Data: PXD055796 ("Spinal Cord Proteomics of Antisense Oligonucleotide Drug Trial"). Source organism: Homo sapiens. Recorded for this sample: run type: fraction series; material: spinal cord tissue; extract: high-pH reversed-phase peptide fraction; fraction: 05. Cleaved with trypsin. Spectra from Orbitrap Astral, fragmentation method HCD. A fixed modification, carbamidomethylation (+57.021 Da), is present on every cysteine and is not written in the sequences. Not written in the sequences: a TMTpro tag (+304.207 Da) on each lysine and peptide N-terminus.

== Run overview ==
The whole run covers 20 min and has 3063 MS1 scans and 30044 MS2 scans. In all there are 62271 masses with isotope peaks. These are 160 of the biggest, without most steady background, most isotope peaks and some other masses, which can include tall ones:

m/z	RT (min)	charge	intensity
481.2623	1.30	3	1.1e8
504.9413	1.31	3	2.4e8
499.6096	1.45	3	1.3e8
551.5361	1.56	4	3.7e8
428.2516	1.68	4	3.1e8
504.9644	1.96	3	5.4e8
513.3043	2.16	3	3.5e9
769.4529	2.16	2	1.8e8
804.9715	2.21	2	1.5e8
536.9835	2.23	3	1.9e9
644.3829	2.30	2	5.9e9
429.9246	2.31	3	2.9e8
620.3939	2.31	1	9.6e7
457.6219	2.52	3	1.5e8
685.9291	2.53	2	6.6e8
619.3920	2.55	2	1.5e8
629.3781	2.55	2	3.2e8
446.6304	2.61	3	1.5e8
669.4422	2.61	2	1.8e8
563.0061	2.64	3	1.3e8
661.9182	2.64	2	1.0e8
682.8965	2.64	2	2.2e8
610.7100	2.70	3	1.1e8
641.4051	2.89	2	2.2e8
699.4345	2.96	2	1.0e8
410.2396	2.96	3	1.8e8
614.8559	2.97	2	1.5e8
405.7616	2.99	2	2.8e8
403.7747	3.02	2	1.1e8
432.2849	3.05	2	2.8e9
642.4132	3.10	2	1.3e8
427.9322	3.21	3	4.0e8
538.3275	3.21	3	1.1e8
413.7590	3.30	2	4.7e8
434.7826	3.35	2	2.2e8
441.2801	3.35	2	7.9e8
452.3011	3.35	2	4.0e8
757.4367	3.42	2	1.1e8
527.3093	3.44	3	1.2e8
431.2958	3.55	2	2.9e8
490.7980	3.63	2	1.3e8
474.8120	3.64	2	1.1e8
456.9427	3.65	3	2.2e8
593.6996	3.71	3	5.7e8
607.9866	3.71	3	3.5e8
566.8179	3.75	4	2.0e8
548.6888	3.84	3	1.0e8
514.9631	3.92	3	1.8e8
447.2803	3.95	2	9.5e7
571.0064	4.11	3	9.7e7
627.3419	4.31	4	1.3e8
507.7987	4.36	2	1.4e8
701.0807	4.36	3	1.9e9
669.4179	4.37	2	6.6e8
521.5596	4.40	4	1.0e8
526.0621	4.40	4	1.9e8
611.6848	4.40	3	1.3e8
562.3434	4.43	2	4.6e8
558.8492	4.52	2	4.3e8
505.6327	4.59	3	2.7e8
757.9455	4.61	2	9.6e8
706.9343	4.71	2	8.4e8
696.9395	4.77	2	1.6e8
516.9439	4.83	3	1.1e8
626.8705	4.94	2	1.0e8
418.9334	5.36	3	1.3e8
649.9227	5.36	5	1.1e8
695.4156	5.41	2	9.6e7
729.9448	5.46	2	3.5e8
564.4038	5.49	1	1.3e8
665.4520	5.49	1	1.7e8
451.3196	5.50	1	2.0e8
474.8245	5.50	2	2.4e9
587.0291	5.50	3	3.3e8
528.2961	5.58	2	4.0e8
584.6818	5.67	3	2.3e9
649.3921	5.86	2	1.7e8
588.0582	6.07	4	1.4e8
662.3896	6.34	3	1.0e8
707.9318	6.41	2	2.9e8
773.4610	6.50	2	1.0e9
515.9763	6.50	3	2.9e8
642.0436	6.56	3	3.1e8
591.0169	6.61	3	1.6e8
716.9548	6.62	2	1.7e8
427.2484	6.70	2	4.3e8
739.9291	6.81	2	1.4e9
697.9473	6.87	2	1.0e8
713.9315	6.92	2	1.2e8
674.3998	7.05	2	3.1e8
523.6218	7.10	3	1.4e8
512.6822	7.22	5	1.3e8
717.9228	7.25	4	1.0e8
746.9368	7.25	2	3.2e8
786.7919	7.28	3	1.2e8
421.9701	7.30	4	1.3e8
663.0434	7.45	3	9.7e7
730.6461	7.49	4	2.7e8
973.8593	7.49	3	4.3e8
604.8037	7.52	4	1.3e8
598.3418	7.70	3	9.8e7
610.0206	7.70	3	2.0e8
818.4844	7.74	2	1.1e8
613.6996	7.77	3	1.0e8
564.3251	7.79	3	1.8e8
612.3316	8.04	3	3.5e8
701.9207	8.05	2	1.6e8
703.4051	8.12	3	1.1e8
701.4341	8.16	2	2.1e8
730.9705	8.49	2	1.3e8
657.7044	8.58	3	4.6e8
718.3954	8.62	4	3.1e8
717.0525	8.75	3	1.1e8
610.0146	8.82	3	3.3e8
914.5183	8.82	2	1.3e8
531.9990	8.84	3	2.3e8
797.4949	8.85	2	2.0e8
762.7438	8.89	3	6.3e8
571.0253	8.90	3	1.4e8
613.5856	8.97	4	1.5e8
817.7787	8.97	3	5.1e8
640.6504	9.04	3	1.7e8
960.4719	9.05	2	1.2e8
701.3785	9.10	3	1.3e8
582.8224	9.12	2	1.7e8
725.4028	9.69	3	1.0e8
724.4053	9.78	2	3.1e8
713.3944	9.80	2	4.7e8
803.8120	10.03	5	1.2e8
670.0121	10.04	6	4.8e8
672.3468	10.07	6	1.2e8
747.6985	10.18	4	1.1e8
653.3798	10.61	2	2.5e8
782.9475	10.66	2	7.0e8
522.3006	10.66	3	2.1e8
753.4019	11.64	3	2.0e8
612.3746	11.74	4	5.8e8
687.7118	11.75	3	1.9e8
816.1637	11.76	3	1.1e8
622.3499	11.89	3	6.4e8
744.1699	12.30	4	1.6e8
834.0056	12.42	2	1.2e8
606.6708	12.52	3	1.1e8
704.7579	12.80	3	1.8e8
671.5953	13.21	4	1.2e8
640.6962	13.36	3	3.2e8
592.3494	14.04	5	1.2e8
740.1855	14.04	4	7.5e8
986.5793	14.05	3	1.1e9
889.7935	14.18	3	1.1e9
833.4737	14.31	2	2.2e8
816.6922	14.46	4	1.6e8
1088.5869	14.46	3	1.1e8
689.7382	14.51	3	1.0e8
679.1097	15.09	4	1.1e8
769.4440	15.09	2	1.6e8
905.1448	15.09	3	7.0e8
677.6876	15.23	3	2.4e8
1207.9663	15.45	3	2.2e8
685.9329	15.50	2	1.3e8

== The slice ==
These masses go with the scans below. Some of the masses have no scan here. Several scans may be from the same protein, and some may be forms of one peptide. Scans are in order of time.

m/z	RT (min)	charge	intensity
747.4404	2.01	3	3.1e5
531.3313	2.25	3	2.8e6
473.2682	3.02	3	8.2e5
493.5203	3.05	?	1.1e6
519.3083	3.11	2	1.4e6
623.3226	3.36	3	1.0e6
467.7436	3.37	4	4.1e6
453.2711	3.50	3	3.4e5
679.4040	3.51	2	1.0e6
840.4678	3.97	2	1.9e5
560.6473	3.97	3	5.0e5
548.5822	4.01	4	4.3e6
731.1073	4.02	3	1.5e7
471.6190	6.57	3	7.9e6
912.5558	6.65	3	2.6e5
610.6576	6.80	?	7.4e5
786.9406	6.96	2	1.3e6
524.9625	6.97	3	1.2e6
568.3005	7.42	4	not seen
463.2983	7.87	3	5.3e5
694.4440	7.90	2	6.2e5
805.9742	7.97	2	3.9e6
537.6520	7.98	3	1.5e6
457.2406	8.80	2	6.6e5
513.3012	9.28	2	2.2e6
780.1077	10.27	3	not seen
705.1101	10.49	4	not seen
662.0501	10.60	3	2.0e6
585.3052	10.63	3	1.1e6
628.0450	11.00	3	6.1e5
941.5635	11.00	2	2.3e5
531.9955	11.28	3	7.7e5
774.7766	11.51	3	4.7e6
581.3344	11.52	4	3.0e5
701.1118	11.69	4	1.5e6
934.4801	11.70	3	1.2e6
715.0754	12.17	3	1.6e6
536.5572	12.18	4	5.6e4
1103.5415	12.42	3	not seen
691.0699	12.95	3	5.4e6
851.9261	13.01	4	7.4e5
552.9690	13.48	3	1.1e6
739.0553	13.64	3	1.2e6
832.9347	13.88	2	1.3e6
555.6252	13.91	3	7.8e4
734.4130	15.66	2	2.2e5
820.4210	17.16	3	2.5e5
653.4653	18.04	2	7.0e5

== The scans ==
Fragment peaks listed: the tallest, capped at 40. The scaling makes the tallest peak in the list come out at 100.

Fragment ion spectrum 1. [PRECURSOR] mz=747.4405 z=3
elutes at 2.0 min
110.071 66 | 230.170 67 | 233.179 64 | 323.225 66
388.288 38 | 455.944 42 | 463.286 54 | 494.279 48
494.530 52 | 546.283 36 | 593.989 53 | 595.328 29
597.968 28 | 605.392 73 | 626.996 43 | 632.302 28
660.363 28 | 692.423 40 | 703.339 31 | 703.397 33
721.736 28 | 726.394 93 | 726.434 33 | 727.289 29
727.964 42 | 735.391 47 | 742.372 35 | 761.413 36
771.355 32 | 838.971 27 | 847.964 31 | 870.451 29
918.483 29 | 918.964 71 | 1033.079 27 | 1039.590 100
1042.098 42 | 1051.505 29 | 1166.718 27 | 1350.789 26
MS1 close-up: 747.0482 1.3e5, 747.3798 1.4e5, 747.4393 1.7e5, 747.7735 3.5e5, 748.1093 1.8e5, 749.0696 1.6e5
Peptide matches:
1. SAPTQEKPTSPGK	90%
Ions assigned: {"605.392": "y3", "463.286": "b2", "692.423": "y4", "726.434": "y8++", "918.483": "b6", "1350.789": "b7"}

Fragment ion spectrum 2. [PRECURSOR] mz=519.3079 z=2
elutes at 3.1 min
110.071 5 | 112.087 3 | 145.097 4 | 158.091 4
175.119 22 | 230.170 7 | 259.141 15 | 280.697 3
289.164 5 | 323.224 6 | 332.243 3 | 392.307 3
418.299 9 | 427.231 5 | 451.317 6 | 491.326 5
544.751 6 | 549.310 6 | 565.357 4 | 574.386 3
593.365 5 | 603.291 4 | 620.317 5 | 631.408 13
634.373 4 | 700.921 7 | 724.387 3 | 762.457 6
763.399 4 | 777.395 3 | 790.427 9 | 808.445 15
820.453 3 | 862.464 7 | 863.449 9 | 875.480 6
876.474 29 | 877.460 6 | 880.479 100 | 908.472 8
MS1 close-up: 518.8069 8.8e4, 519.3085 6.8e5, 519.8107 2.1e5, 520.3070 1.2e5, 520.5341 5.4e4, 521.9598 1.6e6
Peptide matches:
1. LVGGMTR	98%
Ions assigned: {"175.119": "y1", "259.141": "y2-NH3", "631.408": "b4", "418.299": "b1", "762.457": "b5", "620.317": "y6", "603.291": "y6-NH3", "158.091": "y1-NH3", "574.386": "b3", "112.087": "immonium R-NH3"}

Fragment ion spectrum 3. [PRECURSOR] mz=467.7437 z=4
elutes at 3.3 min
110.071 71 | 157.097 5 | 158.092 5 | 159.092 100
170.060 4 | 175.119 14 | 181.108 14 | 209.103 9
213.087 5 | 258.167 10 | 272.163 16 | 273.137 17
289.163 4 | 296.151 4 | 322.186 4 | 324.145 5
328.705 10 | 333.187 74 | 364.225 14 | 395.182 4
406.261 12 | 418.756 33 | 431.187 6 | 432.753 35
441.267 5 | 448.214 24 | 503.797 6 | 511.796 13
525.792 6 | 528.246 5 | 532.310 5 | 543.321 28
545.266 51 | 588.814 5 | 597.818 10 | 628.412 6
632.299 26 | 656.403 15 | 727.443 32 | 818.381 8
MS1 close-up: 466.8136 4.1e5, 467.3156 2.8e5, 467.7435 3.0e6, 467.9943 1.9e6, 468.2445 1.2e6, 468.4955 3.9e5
Peptide matches:
1. THIAHWWSPDGTR	99%
Ions assigned: {"159.092": "immonium W", "333.187": "y3", "110.071": "immonium H", "545.266": "y5", "432.753": "b5++", "727.443": "b4", "543.321": "b2", "632.299": "y6", "448.214": "y4", "273.137": "y5++", "272.163": "b2++", "656.403": "b3", "364.225": "b4++", "181.108": "int. AH-CO", "175.119": "y1", "406.261": "b1", "328.705": "b3++", "209.103": "int. AH", "818.381": "y7", "628.412": "a3", "431.187": "y4-NH3", "525.792": "b6++", "158.092": "y1-NH3", "213.087": "int. PD", "324.145": "int. HW", "395.182": "int. AHW", "296.151": "int. HW-CO", "322.186": "int. HIA"}

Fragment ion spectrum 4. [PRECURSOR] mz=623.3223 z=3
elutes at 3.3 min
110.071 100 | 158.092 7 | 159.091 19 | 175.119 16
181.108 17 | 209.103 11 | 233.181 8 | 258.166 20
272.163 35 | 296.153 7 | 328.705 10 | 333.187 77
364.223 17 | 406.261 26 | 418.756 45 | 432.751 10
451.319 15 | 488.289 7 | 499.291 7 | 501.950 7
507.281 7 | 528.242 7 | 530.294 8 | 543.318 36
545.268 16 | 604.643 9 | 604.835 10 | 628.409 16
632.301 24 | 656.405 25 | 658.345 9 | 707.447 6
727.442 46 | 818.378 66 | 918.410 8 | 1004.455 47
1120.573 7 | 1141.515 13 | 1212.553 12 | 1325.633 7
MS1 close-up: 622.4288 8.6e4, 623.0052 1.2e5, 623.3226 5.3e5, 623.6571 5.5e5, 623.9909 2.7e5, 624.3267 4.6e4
The same neutral mass as scan 3, in a different charge state and at about the same time. The peaks in common include that scan's b4, b4++, b5++, y1, y3, y5, y6 and y7.
Peptide matches:
1. THIAHWWSPDGTR	99%
Ions assigned: {"110.071": "immonium H", "333.187": "y3", "818.378": "y7", "1004.455": "y8", "727.442": "b4", "543.318": "b2", "272.163": "b2++", "406.261": "b1", "656.405": "b3", "632.301": "y6", "159.091": "immonium W", "364.223": "b4++", "181.108": "int. AH-CO", "545.268": "y5", "628.409": "a3", "175.119": "y1", "1141.515": "y9", "1212.553": "y10", "209.103": "int. AH", "328.705": "b3++", "432.751": "b5++", "528.242": "y5-NH3", "158.092": "y1-NH3", "1325.633": "y11"}

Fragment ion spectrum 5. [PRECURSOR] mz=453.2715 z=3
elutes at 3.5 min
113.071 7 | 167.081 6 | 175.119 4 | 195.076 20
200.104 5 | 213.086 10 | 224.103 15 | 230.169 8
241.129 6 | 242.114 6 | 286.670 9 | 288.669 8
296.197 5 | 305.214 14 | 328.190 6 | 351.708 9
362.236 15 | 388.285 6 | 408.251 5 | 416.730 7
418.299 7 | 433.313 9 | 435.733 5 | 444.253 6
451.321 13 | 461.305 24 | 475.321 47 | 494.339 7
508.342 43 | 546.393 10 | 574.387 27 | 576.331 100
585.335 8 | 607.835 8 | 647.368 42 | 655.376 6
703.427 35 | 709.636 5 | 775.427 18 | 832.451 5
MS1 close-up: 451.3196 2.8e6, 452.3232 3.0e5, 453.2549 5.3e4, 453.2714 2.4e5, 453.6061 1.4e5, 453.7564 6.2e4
Peptide matches:
1. LGVEM[+15.9949]GK	99%
Ions assigned: {"475.321": "b2", "508.342": "y2", "703.427": "b4", "574.387": "b3", "305.214": "intact tag", "451.321": "y1", "546.393": "a3", "433.313": "y1-H2O", "418.299": "b1", "328.190": "y3++", "655.376": "y3", "832.451": "b5-H2O"}

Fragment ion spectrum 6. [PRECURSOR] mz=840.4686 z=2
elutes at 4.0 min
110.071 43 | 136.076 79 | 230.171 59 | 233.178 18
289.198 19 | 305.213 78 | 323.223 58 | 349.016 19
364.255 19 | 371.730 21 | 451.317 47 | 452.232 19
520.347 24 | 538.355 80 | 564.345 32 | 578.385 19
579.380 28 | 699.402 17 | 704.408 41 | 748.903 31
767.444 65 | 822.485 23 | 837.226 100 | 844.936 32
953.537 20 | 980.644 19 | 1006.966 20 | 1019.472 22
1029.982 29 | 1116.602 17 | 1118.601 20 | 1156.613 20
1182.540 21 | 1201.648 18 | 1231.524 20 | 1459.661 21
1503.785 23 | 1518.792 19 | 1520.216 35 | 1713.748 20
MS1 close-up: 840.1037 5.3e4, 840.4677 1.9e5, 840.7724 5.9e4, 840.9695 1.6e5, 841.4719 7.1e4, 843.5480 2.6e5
Peptide matches:
1. SATYSVGMQK	99%
Ions assigned: {"136.076": "immonium Y", "305.213": "intact tag", "767.444": "y4", "451.317": "y1", "579.380": "y2", "953.537": "y6", "364.255": "a1", "1116.602": "y7"}

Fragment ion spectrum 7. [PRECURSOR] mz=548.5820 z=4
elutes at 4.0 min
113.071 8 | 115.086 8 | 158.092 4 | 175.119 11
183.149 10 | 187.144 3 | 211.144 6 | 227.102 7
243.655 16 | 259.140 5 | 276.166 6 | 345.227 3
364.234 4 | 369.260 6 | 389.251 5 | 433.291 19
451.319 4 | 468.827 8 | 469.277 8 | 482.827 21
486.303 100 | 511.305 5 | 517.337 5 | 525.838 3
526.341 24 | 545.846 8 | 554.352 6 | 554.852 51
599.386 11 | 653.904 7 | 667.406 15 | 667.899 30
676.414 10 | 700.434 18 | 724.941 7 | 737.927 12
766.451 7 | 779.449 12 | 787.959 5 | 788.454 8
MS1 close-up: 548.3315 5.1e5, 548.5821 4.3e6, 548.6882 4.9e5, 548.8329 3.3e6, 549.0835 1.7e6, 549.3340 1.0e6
Peptide matches:
1. KQVSGPER[+0.9840]TIPITR	90%
Ions assigned: {"486.303": "y4", "554.852": "b5++", "667.899": "b7++", "526.341": "b4++", "482.827": "b3++", "433.291": "b2++", "700.434": "y6", "243.655": "y4++", "737.927": "b8-NH3++", "175.119": "y1", "599.386": "y5", "183.149": "int. IP-CO", "469.277": "y4-NH3", "545.846": "b5-H2O++", "788.454": "b9-NH3++", "227.102": "int. PE", "276.166": "y2", "369.260": "b1++", "211.144": "int. IP", "787.959": "b9-H2O++", "259.140": "y2-NH3", "389.251": "y3", "517.337": "b4-H2O++", "158.092": "y1-NH3"}

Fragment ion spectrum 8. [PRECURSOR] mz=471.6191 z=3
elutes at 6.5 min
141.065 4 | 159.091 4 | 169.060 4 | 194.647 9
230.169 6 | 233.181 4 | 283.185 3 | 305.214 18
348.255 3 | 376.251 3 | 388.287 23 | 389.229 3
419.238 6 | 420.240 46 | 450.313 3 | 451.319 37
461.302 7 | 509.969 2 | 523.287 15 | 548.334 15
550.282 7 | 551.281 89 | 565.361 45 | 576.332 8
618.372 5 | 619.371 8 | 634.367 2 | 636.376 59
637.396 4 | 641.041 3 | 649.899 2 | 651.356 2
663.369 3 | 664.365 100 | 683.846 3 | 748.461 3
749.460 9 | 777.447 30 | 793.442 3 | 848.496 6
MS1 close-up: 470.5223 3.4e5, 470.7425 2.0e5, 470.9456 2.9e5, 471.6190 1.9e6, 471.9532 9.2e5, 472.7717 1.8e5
Peptide matches:
1. DMLLANK	99%
Ions assigned: {"664.365": "b3", "551.281": "b2", "636.376": "a3", "420.240": "b1", "565.361": "y2", "451.319": "y1", "777.447": "b4", "305.214": "intact tag", "523.287": "a2", "548.334": "y2-NH3", "619.371": "y3-NH3", "283.185": "y2++"}

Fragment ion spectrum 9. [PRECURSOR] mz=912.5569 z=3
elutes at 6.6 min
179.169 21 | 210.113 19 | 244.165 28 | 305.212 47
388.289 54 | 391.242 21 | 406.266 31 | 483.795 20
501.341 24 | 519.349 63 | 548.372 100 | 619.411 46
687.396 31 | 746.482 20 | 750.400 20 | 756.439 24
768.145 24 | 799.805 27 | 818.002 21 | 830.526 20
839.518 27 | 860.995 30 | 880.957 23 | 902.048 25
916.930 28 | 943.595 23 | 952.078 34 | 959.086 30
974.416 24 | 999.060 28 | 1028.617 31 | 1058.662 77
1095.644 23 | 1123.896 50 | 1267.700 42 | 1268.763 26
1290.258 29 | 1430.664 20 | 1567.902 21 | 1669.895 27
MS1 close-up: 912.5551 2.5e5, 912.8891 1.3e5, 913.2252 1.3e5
Peptide matches:
1. TIPITR[+0.9840]EEKPAVTAAPK	20%
2. TIPITREEKPAVTAAPK as its M+1 isotope	15%
Ions assigned, taking the likeliest candidate: {"548.372": "y2", "1058.662": "y8", "519.349": "b2", "619.411": "y3", "406.266": "b1", "839.518": "b9++", "501.341": "b2-H2O", "943.595": "y7-H2O", "830.526": "b5"}

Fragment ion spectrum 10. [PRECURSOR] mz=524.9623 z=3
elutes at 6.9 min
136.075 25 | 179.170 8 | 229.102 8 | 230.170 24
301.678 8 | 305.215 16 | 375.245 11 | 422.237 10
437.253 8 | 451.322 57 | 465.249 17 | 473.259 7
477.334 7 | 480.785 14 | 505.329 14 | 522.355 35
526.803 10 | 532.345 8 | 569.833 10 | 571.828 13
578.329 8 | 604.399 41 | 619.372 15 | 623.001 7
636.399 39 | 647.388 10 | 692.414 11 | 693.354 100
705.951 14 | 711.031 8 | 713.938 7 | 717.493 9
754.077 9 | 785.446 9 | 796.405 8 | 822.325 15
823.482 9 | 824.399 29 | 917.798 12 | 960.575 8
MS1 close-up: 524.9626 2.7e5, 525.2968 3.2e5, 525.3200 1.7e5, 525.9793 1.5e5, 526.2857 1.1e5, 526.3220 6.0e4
Peptide matches:
1. CIDMLNAK	99%
Ions assigned: {"693.354": "b3", "451.322": "y1", "636.399": "y3", "522.355": "y2", "824.399": "b4", "465.249": "b1", "305.215": "intact tag", "619.372": "y3-NH3", "505.329": "y2-NH3", "375.245": "y4++", "437.253": "a1", "796.405": "a4", "578.329": "b2"}

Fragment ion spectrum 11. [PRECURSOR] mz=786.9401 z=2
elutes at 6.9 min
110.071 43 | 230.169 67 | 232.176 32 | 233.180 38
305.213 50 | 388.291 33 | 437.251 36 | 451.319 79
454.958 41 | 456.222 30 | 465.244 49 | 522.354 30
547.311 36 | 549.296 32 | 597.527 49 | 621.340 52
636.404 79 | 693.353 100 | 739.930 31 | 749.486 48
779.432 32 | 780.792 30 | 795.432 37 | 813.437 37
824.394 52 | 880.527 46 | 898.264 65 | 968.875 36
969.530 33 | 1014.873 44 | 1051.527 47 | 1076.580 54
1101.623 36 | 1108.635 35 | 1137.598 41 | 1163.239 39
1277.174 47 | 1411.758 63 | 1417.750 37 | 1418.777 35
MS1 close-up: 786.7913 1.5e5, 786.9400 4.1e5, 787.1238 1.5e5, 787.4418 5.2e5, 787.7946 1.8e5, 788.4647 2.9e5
Same neutral mass as scan 10, at another charge and at about the same time. Shared peaks include that scan's b1, b3, b4, y1, y2 and y3.
Peptide matches:
1. CIDMLNAK	99%
Ions assigned: {"693.353": "b3", "636.404": "y3", "451.319": "y1", "824.394": "b4", "305.213": "intact tag", "465.244": "b1", "749.486": "y4", "1051.527": "b6", "880.527": "y5", "437.251": "a1", "1108.635": "y7", "522.354": "y2"}

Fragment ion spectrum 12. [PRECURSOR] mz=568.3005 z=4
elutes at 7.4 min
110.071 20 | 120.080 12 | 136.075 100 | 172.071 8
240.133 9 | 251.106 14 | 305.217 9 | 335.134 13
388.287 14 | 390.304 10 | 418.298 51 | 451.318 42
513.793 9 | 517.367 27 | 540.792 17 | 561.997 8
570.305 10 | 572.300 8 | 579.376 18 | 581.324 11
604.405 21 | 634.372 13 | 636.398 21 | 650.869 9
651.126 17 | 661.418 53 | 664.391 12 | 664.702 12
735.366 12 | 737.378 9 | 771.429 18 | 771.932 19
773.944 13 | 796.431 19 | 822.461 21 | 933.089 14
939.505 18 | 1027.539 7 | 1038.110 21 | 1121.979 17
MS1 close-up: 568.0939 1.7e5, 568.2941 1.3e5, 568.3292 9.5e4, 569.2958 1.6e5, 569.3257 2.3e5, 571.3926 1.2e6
Peptide matches:
1. LVSGYDSYGNICGQK as its M+1 isotope	99%
Ions assigned: {"136.075": "immonium Y", "661.418": "b4", "418.298": "b1", "451.318": "y1", "517.367": "b2", "604.405": "b3", "636.398": "y3", "796.431": "y4", "579.376": "y2", "939.505": "b6", "540.792": "y7++", "335.134": "int. YGN", "390.304": "a1", "172.071": "int. GN"}

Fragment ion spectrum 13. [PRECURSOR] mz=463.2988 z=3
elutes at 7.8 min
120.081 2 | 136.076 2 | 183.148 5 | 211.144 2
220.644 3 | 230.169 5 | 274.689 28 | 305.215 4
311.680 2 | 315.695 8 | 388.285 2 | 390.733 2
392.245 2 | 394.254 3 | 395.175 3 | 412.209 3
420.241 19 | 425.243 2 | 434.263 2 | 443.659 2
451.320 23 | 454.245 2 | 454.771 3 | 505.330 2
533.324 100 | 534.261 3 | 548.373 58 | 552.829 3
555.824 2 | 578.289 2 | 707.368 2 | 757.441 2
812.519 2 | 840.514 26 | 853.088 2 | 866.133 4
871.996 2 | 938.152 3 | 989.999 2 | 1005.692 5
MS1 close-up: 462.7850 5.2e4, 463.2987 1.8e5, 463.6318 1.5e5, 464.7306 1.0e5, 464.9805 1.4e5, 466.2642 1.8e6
Peptide matches:
1. DLPPLPK	85%
Ions assigned: {"533.324": "b2", "548.373": "y2", "274.689": "y2++", "840.514": "b5", "451.320": "y1", "420.241": "b1", "183.148": "int. LP-CO", "305.215": "intact tag", "211.144": "int. LP", "812.519": "a5", "392.245": "a1", "505.330": "a2"}

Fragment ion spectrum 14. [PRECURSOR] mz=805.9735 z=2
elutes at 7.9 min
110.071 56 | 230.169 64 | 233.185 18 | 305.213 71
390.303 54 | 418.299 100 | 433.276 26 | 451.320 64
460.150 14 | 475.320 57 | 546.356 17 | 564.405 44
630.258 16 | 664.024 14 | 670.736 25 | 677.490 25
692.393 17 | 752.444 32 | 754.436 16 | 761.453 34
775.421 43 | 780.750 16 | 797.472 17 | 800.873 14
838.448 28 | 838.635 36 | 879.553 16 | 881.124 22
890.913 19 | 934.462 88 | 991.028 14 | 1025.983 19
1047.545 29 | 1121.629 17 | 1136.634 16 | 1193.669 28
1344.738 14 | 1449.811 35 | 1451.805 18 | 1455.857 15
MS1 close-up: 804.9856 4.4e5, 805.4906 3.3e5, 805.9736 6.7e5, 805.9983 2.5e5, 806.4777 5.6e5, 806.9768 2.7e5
Peptide matches:
1. LGPCSDILK	99%
Ions assigned: {"418.299": "b1", "934.462": "b6", "305.213": "intact tag", "451.320": "y1", "475.320": "b2", "390.303": "a1", "564.405": "y2", "1047.545": "b7", "677.490": "y3", "1136.634": "y7", "879.553": "y5", "460.150": "int. PCSD"}

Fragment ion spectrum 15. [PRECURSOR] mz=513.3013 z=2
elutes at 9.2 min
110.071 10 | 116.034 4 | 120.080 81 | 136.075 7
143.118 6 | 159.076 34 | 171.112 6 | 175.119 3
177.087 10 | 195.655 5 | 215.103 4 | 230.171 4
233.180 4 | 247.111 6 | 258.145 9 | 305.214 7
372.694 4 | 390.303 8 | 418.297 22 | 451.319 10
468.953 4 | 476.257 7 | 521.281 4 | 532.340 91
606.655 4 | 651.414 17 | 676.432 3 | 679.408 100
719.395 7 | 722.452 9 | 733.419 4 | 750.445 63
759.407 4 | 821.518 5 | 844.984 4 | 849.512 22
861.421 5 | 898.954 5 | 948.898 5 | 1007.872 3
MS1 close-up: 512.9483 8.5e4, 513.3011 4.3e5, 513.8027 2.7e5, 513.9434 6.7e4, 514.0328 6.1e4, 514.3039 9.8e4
Peptide matches:
1. LNFAVAS	95%
Ions assigned: {"679.408": "b3", "532.340": "b2", "120.080": "immonium F", "750.445": "b4", "159.076": "y2-H2O", "418.297": "b1", "849.512": "b5", "651.414": "a3", "177.087": "y2", "722.452": "a4", "258.145": "y3-H2O", "390.303": "a1", "305.214": "intact tag", "143.118": "int. AV-CO", "171.112": "int. AV", "821.518": "a5", "733.419": "b4-NH3"}

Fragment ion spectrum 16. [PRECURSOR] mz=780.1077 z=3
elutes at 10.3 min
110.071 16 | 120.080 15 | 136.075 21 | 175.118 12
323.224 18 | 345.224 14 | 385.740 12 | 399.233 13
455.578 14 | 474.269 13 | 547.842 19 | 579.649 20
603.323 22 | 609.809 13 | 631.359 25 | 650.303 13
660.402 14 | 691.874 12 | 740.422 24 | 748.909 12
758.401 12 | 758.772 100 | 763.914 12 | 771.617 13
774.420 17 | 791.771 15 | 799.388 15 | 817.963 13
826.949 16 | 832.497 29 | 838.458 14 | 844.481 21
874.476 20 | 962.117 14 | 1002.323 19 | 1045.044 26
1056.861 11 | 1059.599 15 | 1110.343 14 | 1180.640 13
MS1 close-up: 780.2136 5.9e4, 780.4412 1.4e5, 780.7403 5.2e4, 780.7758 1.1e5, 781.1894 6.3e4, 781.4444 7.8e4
Peptide matches:
1. LKEDQPWM[+15.9949]VIEGIR	90%
Ions assigned: {"758.772": "precursor-CH4SO+++", "547.842": "b4++", "774.420": "precursor-NH3+++", "826.949": "b8++", "660.402": "b6++", "345.224": "y3", "474.269": "y4", "175.118": "y1"}

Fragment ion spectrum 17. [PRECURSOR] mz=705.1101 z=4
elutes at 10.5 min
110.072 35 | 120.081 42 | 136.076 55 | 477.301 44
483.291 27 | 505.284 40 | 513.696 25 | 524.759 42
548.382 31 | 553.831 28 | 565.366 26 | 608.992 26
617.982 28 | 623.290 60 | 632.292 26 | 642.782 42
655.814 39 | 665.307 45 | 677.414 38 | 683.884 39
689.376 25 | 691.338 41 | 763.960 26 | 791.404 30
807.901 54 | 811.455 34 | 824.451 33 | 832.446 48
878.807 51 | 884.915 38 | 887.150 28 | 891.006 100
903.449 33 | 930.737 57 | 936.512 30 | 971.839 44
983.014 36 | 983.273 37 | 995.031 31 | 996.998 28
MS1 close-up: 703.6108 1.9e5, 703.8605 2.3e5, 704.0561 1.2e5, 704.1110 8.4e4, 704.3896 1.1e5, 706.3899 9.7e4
Peptide matches:
1. FIQENIFGICPHM[+15.9949]TEDNK	60%
Ions assigned: {"120.081": "immonium F", "884.915": "y12++", "110.072": "immonium H", "936.512": "b5", "565.366": "b2"}

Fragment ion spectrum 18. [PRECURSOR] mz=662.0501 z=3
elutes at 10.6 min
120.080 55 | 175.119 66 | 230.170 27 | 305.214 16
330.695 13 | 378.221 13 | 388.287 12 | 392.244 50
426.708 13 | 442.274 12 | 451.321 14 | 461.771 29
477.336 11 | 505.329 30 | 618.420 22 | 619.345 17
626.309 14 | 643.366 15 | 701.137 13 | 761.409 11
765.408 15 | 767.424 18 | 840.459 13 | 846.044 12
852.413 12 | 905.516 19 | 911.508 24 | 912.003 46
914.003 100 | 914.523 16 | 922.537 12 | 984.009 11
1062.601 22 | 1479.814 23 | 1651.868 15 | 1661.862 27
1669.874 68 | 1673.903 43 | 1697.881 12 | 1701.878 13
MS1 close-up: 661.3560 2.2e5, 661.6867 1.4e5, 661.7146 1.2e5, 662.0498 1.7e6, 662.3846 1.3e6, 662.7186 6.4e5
Peptide matches:
1. SILESLDKWER	99%
Ions assigned: {"175.119": "y1", "392.244": "b1", "505.329": "b2", "461.771": "y4++", "1479.814": "y9", "618.420": "b3", "1062.601": "b7", "905.516": "b10++", "619.345": "y7++", "305.214": "intact tag", "922.537": "y4", "477.336": "a2"}

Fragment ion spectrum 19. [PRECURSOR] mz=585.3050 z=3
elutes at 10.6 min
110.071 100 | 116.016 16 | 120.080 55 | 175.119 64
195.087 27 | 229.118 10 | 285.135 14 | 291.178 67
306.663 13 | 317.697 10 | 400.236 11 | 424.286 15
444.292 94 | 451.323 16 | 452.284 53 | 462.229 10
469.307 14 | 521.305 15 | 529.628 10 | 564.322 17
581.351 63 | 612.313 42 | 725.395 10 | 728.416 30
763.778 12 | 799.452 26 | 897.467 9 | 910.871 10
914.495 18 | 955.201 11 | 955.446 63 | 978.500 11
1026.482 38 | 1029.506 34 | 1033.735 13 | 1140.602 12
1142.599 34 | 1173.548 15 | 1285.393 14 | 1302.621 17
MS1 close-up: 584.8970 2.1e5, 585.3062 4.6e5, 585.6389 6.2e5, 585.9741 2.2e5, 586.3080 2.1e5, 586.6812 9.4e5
Peptide matches:
1. FCIDDAFHGLVR	99%
Ions assigned: {"110.071": "immonium H", "444.292": "y4", "291.178": "y5++", "175.119": "y1", "955.446": "b5", "581.351": "y5", "120.080": "immonium F", "452.284": "b1", "612.313": "b2", "1026.482": "b6", "1142.599": "y10", "1029.506": "y9", "728.416": "y6", "195.087": "int. HG", "799.452": "y7", "914.495": "y8", "564.322": "y5-NH3", "1302.621": "y11", "424.286": "a1", "1173.548": "b7", "285.135": "int. FH", "400.236": "y7++", "229.118": "int. ID", "725.395": "b3", "897.467": "y8-NH3"}

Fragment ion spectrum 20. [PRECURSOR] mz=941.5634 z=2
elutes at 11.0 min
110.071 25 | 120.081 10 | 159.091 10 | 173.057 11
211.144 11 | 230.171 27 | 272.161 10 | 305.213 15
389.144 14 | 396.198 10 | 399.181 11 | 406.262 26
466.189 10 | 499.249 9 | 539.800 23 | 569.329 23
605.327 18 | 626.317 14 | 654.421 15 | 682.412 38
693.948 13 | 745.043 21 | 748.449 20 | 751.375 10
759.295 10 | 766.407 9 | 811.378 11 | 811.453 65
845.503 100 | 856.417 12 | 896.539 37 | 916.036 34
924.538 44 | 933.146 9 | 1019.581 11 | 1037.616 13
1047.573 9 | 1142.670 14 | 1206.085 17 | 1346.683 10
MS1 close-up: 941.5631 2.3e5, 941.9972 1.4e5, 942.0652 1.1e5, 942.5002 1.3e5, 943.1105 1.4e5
Peptide matches:
1. TYIELLPPAEK	99%
Ions assigned: {"845.503": "y5", "811.453": "b4", "924.538": "b5", "682.412": "b3", "896.539": "a5", "406.262": "b1", "569.329": "b2", "748.449": "y4", "654.421": "a3", "305.213": "intact tag", "1037.616": "b6", "211.144": "int. LP"}

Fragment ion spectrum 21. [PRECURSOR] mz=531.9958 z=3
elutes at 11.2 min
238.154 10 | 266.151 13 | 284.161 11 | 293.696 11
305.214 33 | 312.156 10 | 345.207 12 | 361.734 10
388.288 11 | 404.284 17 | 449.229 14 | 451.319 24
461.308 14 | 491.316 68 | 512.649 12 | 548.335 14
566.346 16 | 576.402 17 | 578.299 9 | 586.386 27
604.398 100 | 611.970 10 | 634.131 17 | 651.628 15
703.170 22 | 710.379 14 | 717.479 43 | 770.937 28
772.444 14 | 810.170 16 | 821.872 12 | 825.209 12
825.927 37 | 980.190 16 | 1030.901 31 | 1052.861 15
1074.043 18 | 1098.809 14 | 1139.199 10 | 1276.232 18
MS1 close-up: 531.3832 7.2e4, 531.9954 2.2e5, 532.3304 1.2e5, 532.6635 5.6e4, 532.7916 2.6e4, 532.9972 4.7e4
Peptide matches:
1. VSILES[-18.0106]LDK	45%
2. VSILE[-18.0106]SLDK	35%
3. VSILESLD[-18.0106]K	5%
Ions assigned, taking the likeliest candidate: {"604.398": "b3", "491.316": "b2", "717.479": "b4", "305.214": "intact tag", "586.386": "b3-H2O", "451.319": "y1", "404.284": "b1", "576.402": "a3", "566.346": "y2", "548.335": "y2-H2O", "312.156": "int. LES[-18.0106]"}

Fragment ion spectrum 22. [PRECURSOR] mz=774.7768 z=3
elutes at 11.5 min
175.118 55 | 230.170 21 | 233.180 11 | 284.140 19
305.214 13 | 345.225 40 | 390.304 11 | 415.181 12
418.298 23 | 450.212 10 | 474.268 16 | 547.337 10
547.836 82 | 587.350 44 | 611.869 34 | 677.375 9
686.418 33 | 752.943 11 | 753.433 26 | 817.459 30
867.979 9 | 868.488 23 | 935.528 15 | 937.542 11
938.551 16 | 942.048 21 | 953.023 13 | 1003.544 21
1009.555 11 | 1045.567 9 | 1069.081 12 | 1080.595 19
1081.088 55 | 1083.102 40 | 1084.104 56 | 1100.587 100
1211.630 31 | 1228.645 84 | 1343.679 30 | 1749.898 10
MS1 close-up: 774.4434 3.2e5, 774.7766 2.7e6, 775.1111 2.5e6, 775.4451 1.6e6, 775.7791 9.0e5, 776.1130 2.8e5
Relative to scan 16, this peptide measures about 15.99 Da lighter. Recurring here: scan 16's b4++, y1, y3 and y4.
Peptide matches:
1. LKEDQPWMVIEGIR	98%
Ions assigned: {"1100.587": "y9", "1228.645": "y10", "547.836": "b4++", "175.118": "y1", "587.350": "y5", "345.225": "y3", "611.869": "b5++", "686.418": "y6", "1211.630": "y10-NH3", "817.459": "y7", "1343.679": "y11", "753.433": "b7++", "418.298": "b1", "868.488": "b9++", "1003.544": "y8", "284.140": "int. PW", "474.268": "y4", "953.023": "y13++", "305.214": "intact tag", "415.181": "int. PWM", "1009.555": "b12-NH3++", "390.304": "a1", "677.375": "int. KED"}

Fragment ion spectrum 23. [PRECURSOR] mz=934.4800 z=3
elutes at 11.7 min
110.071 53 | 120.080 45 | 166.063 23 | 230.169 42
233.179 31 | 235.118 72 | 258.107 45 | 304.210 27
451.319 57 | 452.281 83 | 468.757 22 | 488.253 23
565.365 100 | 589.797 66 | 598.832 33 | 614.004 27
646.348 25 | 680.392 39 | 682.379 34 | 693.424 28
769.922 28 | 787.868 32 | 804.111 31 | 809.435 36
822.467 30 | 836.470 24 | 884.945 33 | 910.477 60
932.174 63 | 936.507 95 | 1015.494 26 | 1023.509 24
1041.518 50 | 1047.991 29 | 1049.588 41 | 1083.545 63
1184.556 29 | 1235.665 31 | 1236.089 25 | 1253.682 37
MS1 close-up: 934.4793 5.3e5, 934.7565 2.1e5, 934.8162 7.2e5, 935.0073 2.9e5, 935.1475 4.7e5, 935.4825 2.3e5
Peptide matches:
1. FIQENIFGICPHMTEDNK	99%
Ions assigned: {"565.365": "b2", "936.507": "b5", "452.281": "b1", "235.118": "int. PH", "589.797": "y7++", "910.477": "y5", "451.319": "y1", "110.071": "immonium H", "1041.518": "y6", "258.107": "int. QE", "120.080": "immonium F", "1049.588": "b6", "680.392": "y3", "1253.682": "b8", "809.435": "y4", "1235.665": "b8-H2O", "822.467": "b4", "693.424": "b3", "1023.509": "y6-H2O"}

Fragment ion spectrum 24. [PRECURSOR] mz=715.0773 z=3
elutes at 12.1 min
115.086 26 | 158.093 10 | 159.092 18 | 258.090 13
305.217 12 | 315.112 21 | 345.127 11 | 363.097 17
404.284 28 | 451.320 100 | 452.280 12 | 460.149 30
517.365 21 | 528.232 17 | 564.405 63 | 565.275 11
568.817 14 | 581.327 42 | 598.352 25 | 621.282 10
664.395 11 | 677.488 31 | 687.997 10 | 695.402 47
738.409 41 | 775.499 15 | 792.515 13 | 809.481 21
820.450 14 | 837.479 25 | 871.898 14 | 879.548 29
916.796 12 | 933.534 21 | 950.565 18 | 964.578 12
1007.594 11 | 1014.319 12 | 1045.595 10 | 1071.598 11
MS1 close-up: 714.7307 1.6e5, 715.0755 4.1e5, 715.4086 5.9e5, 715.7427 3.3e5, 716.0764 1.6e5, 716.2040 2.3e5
Relative to scan 14, the neutral mass is about 532.28 Da heavier. Shared peaks include scan 14's y1, y2, y3 and y5. Shifted by that mass: that scan's b1 to 950.565 (b5 here), b2 to 1007.594 (b6 here).
Peptide matches:
1. FER[+0.9840]VLGPCSDILK	90%
Ions assigned: {"451.320": "y1", "564.405": "y2", "581.327": "b2", "738.409": "b3", "677.488": "y3", "460.149": "int. PCSD", "879.548": "y5", "837.479": "b4", "933.534": "b5-NH3", "315.112": "int. GPC", "809.481": "a4", "950.565": "b5", "363.097": "int. CSD", "568.817": "y7++", "820.450": "b4-NH3", "258.090": "int. PC", "792.515": "y4", "305.217": "intact tag", "452.280": "b1", "1007.594": "b6"}

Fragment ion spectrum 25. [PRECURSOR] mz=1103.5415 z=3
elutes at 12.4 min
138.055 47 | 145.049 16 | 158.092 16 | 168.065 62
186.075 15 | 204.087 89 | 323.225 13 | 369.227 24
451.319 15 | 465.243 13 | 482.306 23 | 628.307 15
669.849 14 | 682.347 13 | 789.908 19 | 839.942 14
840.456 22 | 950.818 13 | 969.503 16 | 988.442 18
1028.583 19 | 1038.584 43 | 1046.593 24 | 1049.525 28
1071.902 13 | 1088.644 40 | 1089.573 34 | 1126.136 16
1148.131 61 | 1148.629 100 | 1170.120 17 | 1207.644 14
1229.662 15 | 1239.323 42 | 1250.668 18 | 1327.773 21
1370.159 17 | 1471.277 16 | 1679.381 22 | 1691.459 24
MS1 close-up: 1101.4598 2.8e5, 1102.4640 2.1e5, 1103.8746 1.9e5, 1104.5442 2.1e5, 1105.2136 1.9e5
Peptide matches:
1. CYVIELN[+1216.4229]TTIVLPPR	90%
Ions assigned: {"1148.629": "Y1++ isotope", "204.087": "HexNAc", "168.065": "HexNAc-2H2O", "1148.131": "Y1++", "138.055": "HexNAc fragment", "1046.593": "Y0++", "369.227": "y3", "482.306": "y4", "840.456": "b4", "158.092": "y1-NH3", "969.503": "b5", "186.075": "HexNAc-H2O", "628.307": "b2", "465.243": "b1"}

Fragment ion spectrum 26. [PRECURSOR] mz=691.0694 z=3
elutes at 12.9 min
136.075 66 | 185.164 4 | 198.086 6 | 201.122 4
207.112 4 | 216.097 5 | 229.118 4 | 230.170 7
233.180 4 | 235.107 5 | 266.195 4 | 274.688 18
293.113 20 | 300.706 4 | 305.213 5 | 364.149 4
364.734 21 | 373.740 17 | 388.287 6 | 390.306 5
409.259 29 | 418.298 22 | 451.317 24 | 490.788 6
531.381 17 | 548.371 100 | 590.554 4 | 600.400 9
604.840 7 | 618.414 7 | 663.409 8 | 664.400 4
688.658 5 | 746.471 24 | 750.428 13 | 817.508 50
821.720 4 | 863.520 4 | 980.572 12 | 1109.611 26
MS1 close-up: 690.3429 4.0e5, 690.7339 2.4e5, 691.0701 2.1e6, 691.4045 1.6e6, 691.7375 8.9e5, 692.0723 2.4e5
Peptide matches:
1. LISQAYEVLSDPK	99%
Ions assigned: {"548.371": "y2", "136.075": "immonium Y", "817.508": "b5", "1109.611": "b7", "746.471": "b4", "451.317": "y1", "418.298": "b1", "293.113": "int. YE", "274.688": "y2++", "531.381": "b2", "750.428": "y4", "980.572": "b6", "600.400": "b3-H2O", "618.414": "b3", "198.086": "int. SQ-H2O", "305.213": "intact tag", "235.107": "int. AY", "390.306": "a1", "216.097": "int. SQ", "207.112": "int. AY-CO", "364.149": "int. AYE", "229.118": "int. EV", "201.122": "int. IS", "863.520": "y5"}

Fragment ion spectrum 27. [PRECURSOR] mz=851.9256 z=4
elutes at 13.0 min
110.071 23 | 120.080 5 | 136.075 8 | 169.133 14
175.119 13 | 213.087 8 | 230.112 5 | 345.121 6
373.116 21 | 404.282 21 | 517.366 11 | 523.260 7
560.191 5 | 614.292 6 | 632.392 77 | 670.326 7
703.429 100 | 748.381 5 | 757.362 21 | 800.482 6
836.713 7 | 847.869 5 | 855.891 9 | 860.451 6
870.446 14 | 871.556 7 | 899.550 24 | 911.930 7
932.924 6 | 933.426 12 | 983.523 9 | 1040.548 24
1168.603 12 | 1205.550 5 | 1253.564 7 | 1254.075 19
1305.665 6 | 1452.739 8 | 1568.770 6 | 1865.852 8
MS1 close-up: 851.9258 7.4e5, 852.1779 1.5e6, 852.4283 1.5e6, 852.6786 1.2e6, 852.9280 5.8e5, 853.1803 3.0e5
Peptide matches:
1. VLDAPVPDCLGVHCDFHQGLLSFYNAR	99%
Ions assigned: {"703.429": "b4", "632.392": "b3", "1040.548": "y9", "899.550": "b6", "110.071": "immonium H", "757.362": "y6", "373.116": "int. PDC", "404.282": "b1", "1254.075": "y21++ isotope", "870.446": "y7", "175.119": "y1", "1168.603": "y10", "933.426": "y15++ isotope", "517.366": "b2", "983.523": "y8", "855.891": "y14-NH3++", "1452.739": "y12", "213.087": "int. PD", "136.075": "immonium Y", "670.326": "y5", "871.556": "a6", "523.260": "y4", "1253.564": "y21++", "800.482": "b5", "1305.665": "y11", "932.924": "y15++", "560.191": "int. HCDF", "120.080": "immonium F"}

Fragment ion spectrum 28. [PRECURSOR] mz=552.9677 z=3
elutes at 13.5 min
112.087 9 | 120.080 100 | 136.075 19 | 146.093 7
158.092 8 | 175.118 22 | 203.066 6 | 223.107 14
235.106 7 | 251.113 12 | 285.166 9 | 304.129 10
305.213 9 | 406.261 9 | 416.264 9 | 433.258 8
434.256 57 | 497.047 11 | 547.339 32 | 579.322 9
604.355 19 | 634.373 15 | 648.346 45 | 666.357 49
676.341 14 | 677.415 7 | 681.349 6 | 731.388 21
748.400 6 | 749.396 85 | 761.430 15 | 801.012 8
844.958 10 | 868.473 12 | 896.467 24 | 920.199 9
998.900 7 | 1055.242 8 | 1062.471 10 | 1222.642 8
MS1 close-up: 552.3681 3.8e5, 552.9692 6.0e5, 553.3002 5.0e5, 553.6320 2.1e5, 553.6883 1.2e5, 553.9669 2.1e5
Peptide matches:
1. ELSDFIS[-18.0106]YLQR	85%
Ions assigned: {"120.080": "immonium F", "749.396": "b4", "434.256": "b1", "648.346": "y5", "547.339": "b2", "896.467": "b5", "175.118": "y1", "731.388": "b4-H2O", "136.075": "immonium Y", "761.430": "y6", "634.373": "b3", "868.473": "a5", "416.264": "y3", "579.322": "y4", "305.213": "intact tag", "112.087": "immonium R-NH3", "406.261": "a1", "285.166": "y2-H2O", "158.092": "y1-NH3", "203.066": "int. SD"}

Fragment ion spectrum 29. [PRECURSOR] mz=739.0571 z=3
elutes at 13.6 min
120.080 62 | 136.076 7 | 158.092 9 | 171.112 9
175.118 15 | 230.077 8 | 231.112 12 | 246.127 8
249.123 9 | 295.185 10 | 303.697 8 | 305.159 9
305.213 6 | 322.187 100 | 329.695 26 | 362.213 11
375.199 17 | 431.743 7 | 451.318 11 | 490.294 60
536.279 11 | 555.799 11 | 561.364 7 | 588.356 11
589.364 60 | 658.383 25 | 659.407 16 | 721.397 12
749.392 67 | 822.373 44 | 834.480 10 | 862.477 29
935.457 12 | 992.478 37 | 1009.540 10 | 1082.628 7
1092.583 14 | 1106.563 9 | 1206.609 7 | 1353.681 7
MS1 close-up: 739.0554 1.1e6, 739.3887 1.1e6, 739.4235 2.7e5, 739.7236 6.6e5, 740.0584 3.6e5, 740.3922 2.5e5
Peptide matches:
1. GQVCIFTIGIGNDVDFR	99%
Ions assigned: {"322.187": "y2", "749.392": "b4", "120.080": "immonium F", "490.294": "b2", "589.364": "b3", "822.373": "y7", "992.478": "y9", "862.477": "b5", "175.118": "y1", "1092.583": "b7-H2O", "231.112": "int. FT-H2O", "935.457": "y8", "721.397": "a4", "536.279": "y4", "834.480": "a5", "1009.540": "b6", "171.112": "int. IG", "249.123": "int. FT", "158.092": "y1-NH3", "305.159": "y2-NH3", "230.077": "int. ND", "1353.681": "y12", "1206.609": "y11", "561.364": "a3", "305.213": "intact tag"}

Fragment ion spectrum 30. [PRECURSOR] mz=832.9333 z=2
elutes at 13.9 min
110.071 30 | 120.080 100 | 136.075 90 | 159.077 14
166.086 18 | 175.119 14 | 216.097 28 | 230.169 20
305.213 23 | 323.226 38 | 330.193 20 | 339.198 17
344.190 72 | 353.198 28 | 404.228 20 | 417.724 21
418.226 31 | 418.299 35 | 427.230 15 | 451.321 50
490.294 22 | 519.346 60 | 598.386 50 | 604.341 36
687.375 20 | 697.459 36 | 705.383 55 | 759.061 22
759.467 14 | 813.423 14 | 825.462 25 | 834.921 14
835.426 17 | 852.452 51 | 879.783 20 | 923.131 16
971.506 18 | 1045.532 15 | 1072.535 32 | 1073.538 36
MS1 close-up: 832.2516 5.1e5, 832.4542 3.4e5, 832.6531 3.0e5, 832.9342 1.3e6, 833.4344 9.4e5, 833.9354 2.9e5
Peptide matches:
1. ANNTFYGLSAGVF	99%
Ions assigned: {"120.080": "immonium F", "136.075": "immonium Y", "705.383": "b4", "852.452": "b5", "1073.538": "b7 isotope", "604.341": "b3", "1072.535": "b7", "216.097": "int. SAG", "305.213": "intact tag", "490.294": "b2", "687.375": "b4-H2O", "166.086": "y1", "835.426": "b5-NH3", "813.423": "y8"}

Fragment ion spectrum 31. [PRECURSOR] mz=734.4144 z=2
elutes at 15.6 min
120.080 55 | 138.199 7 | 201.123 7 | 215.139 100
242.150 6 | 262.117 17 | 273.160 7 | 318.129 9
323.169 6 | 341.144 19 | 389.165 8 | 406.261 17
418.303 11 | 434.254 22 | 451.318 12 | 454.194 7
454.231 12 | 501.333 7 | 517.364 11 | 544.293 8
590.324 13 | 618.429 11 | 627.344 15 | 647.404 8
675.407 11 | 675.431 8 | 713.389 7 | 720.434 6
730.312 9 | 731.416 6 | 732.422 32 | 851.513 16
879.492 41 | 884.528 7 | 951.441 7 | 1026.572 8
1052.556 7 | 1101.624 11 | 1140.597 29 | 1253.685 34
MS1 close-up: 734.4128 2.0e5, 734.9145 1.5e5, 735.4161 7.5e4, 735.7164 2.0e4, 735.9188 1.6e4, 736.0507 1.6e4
Peptide matches:
1. EIQGFFNIPV	99%
Ions assigned: {"215.139": "y2", "120.080": "immonium F", "879.492": "b5", "1253.685": "b8", "732.422": "b4", "1140.597": "b7", "434.254": "b1", "406.261": "a1", "262.117": "int. FN", "675.407": "b3", "647.404": "a3", "1026.572": "b6", "242.150": "int. IQ"}

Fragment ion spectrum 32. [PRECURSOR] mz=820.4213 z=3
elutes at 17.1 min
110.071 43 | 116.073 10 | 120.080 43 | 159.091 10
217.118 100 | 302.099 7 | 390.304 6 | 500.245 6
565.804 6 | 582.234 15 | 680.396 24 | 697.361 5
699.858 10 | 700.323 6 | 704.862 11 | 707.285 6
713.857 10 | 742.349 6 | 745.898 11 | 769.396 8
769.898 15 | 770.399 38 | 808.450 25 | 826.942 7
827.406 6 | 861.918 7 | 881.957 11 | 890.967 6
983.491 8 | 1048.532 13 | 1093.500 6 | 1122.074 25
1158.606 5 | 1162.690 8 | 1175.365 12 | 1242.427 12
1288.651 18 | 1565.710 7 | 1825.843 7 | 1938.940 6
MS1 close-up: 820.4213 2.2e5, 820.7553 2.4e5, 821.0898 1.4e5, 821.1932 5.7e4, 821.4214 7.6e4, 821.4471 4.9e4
Peptide matches:
1. LFDQFFGEHLLESDLFPT	85%
Ions assigned: {"217.118": "y2", "110.071": "immonium H", "120.080": "immonium F", "1122.074": "b16++", "808.450": "b4", "680.396": "b3", "1288.651": "b8", "769.898": "b10++", "1048.532": "b15++", "881.957": "b12-H2O++", "890.967": "b12++", "390.304": "a1"}

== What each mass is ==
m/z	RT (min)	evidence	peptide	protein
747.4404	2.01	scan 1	SAPTQEKPTSPGK	SORBS1
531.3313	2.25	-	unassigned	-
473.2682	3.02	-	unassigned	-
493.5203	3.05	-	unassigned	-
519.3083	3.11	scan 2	LVGGMTR	HSPA9
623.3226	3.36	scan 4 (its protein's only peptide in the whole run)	THIAHWWSPDGTR	DPP6 (rests on one peptide)
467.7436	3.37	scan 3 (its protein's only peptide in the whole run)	THIAHWWSPDGTR	DPP6 (rests on one peptide)
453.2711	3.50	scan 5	LGVEM[+15.9949]GK	PRPSAP2
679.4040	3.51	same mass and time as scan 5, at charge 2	LGVEM[+15.9949]GK	PRPSAP2
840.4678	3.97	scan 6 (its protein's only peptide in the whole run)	SATYSVGMQK	RHPN2P1 (or a close relative) (rests on one peptide)
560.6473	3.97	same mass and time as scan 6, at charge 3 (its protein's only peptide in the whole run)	SATYSVGMQK	RHPN2P1 (or a close relative) (rests on one peptide)
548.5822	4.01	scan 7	KQVSGPER[+0.9840]TIPITR	CRYAB
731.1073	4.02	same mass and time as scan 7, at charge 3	KQVSGPER[+0.9840]TIPITR	CRYAB
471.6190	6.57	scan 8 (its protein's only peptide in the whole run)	DMLLANK	RPLP0P6 (or a close relative) (rests on one peptide)
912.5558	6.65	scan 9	TIPITR[+0.9840]EEKPAVTAAPK (only a guess)	CRYAB, if the peptide is right
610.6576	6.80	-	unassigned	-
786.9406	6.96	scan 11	CIDMLNAK	NAPA
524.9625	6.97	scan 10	CIDMLNAK	NAPA
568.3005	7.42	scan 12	LVSGYDSYGNICGQK as its M+1 isotope	SLC44A1
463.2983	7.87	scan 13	DLPPLPK	ITIH5
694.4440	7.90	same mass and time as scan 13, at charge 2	DLPPLPK	ITIH5
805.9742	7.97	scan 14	LGPCSDILK	PRKAR1A
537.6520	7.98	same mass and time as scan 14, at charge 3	LGPCSDILK	PRKAR1A
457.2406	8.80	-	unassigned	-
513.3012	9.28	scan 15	LNFAVAS	PDIA3
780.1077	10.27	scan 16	LKEDQPWM[+15.9949]VIEGIR	FSD1
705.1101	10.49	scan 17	FIQENIFGICPHM[+15.9949]TEDNK (uncertain)	PDIA3, if the peptide is right
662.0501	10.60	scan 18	SILESLDKWER	PRKAR1A
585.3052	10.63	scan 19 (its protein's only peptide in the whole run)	FCIDDAFHGLVR	RIT2 (rests on one peptide)
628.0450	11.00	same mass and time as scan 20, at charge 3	TYIELLPPAEK	SORBS1
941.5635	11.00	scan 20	TYIELLPPAEK	SORBS1
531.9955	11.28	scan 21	VSILES[-18.0106]LDK (site uncertain)	PRKAR1A
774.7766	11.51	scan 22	LKEDQPWMVIEGIR	FSD1
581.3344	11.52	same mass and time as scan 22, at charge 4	LKEDQPWMVIEGIR	FSD1
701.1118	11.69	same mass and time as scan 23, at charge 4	FIQENIFGICPHMTEDNK	PDIA3
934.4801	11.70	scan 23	FIQENIFGICPHMTEDNK	PDIA3
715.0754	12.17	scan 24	FER[+0.9840]VLGPCSDILK	PRKAR1A
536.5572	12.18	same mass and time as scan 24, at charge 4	FER[+0.9840]VLGPCSDILK	PRKAR1A
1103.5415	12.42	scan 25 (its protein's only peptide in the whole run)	CYVIELN[+1216.4229]TTIVLPPR	ITM2C (rests on one peptide)
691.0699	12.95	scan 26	LISQAYEVLSDPK	DNAJA4
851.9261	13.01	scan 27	VLDAPVPDCLGVHCDFHQGLLSFYNAR	FSD1
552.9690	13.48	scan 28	ELSDFIS[-18.0106]YLQR	PDIA3
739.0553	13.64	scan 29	GQVCIFTIGIGNDVDFR	ITIH5
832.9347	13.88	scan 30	ANNTFYGLSAGVF	ALDH1A1
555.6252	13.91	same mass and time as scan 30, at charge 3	ANNTFYGLSAGVF	ALDH1A1
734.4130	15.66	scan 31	EIQGFFNIPV	PRPSAP2
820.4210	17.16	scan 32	LFDQFFGEHLLESDLFPT	CRYAB
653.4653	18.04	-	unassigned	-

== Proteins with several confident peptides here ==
- Scans 1 and 20: 2 peptides of Sorbin and SH3 domain-containing protein 1 (SORBS1, Q9BX66). These scans cover residues 341-353 and 845-855 of its 1292 residues.
- Scans 5 and 31: 2 peptides of Phosphoribosyl pyrophosphate synthase-associated protein 2 (PRPSAP2, O60256). These scans cover residues 42-48 and 151-160 of its 369 residues.
- Scans 7 and 32: 2 peptides of Alpha-crystallin B chain (CRYAB, P02511). These scans cover residues 23-40 and 150-163 of its 175 residues. Scan 9 may belong here too.
- Scans 13 and 29: 2 peptides of Inter-alpha-trypsin inhibitor heavy chain H5 (ITIH5, Q86UX2). These scans cover residues 288-294 and 429-445 of its 942 residues.
- Scans 14, 18, 21 and 24: 4 peptides of cAMP-dependent protein kinase type I-alpha regulatory subunit (PRKAR1A, P10644). These scans cover residues 253-264 and 355-367 of its 381 residues.
- Scans 15, 23 and 28: 3 peptides of Protein disulfide-isomerase A3 (PDIA3, P30101). These scans cover residues 235-252, 297-303 and 472-482 of its 505 residues. Scan 17 may belong here too.
- Scans 16, 22 and 27: 2 peptides of Fibronectin type III and SPRY domain-containing protein 1 (FSD1, Q9BTV5). These scans cover residues 213-226 and 413-439 of its 496 residues.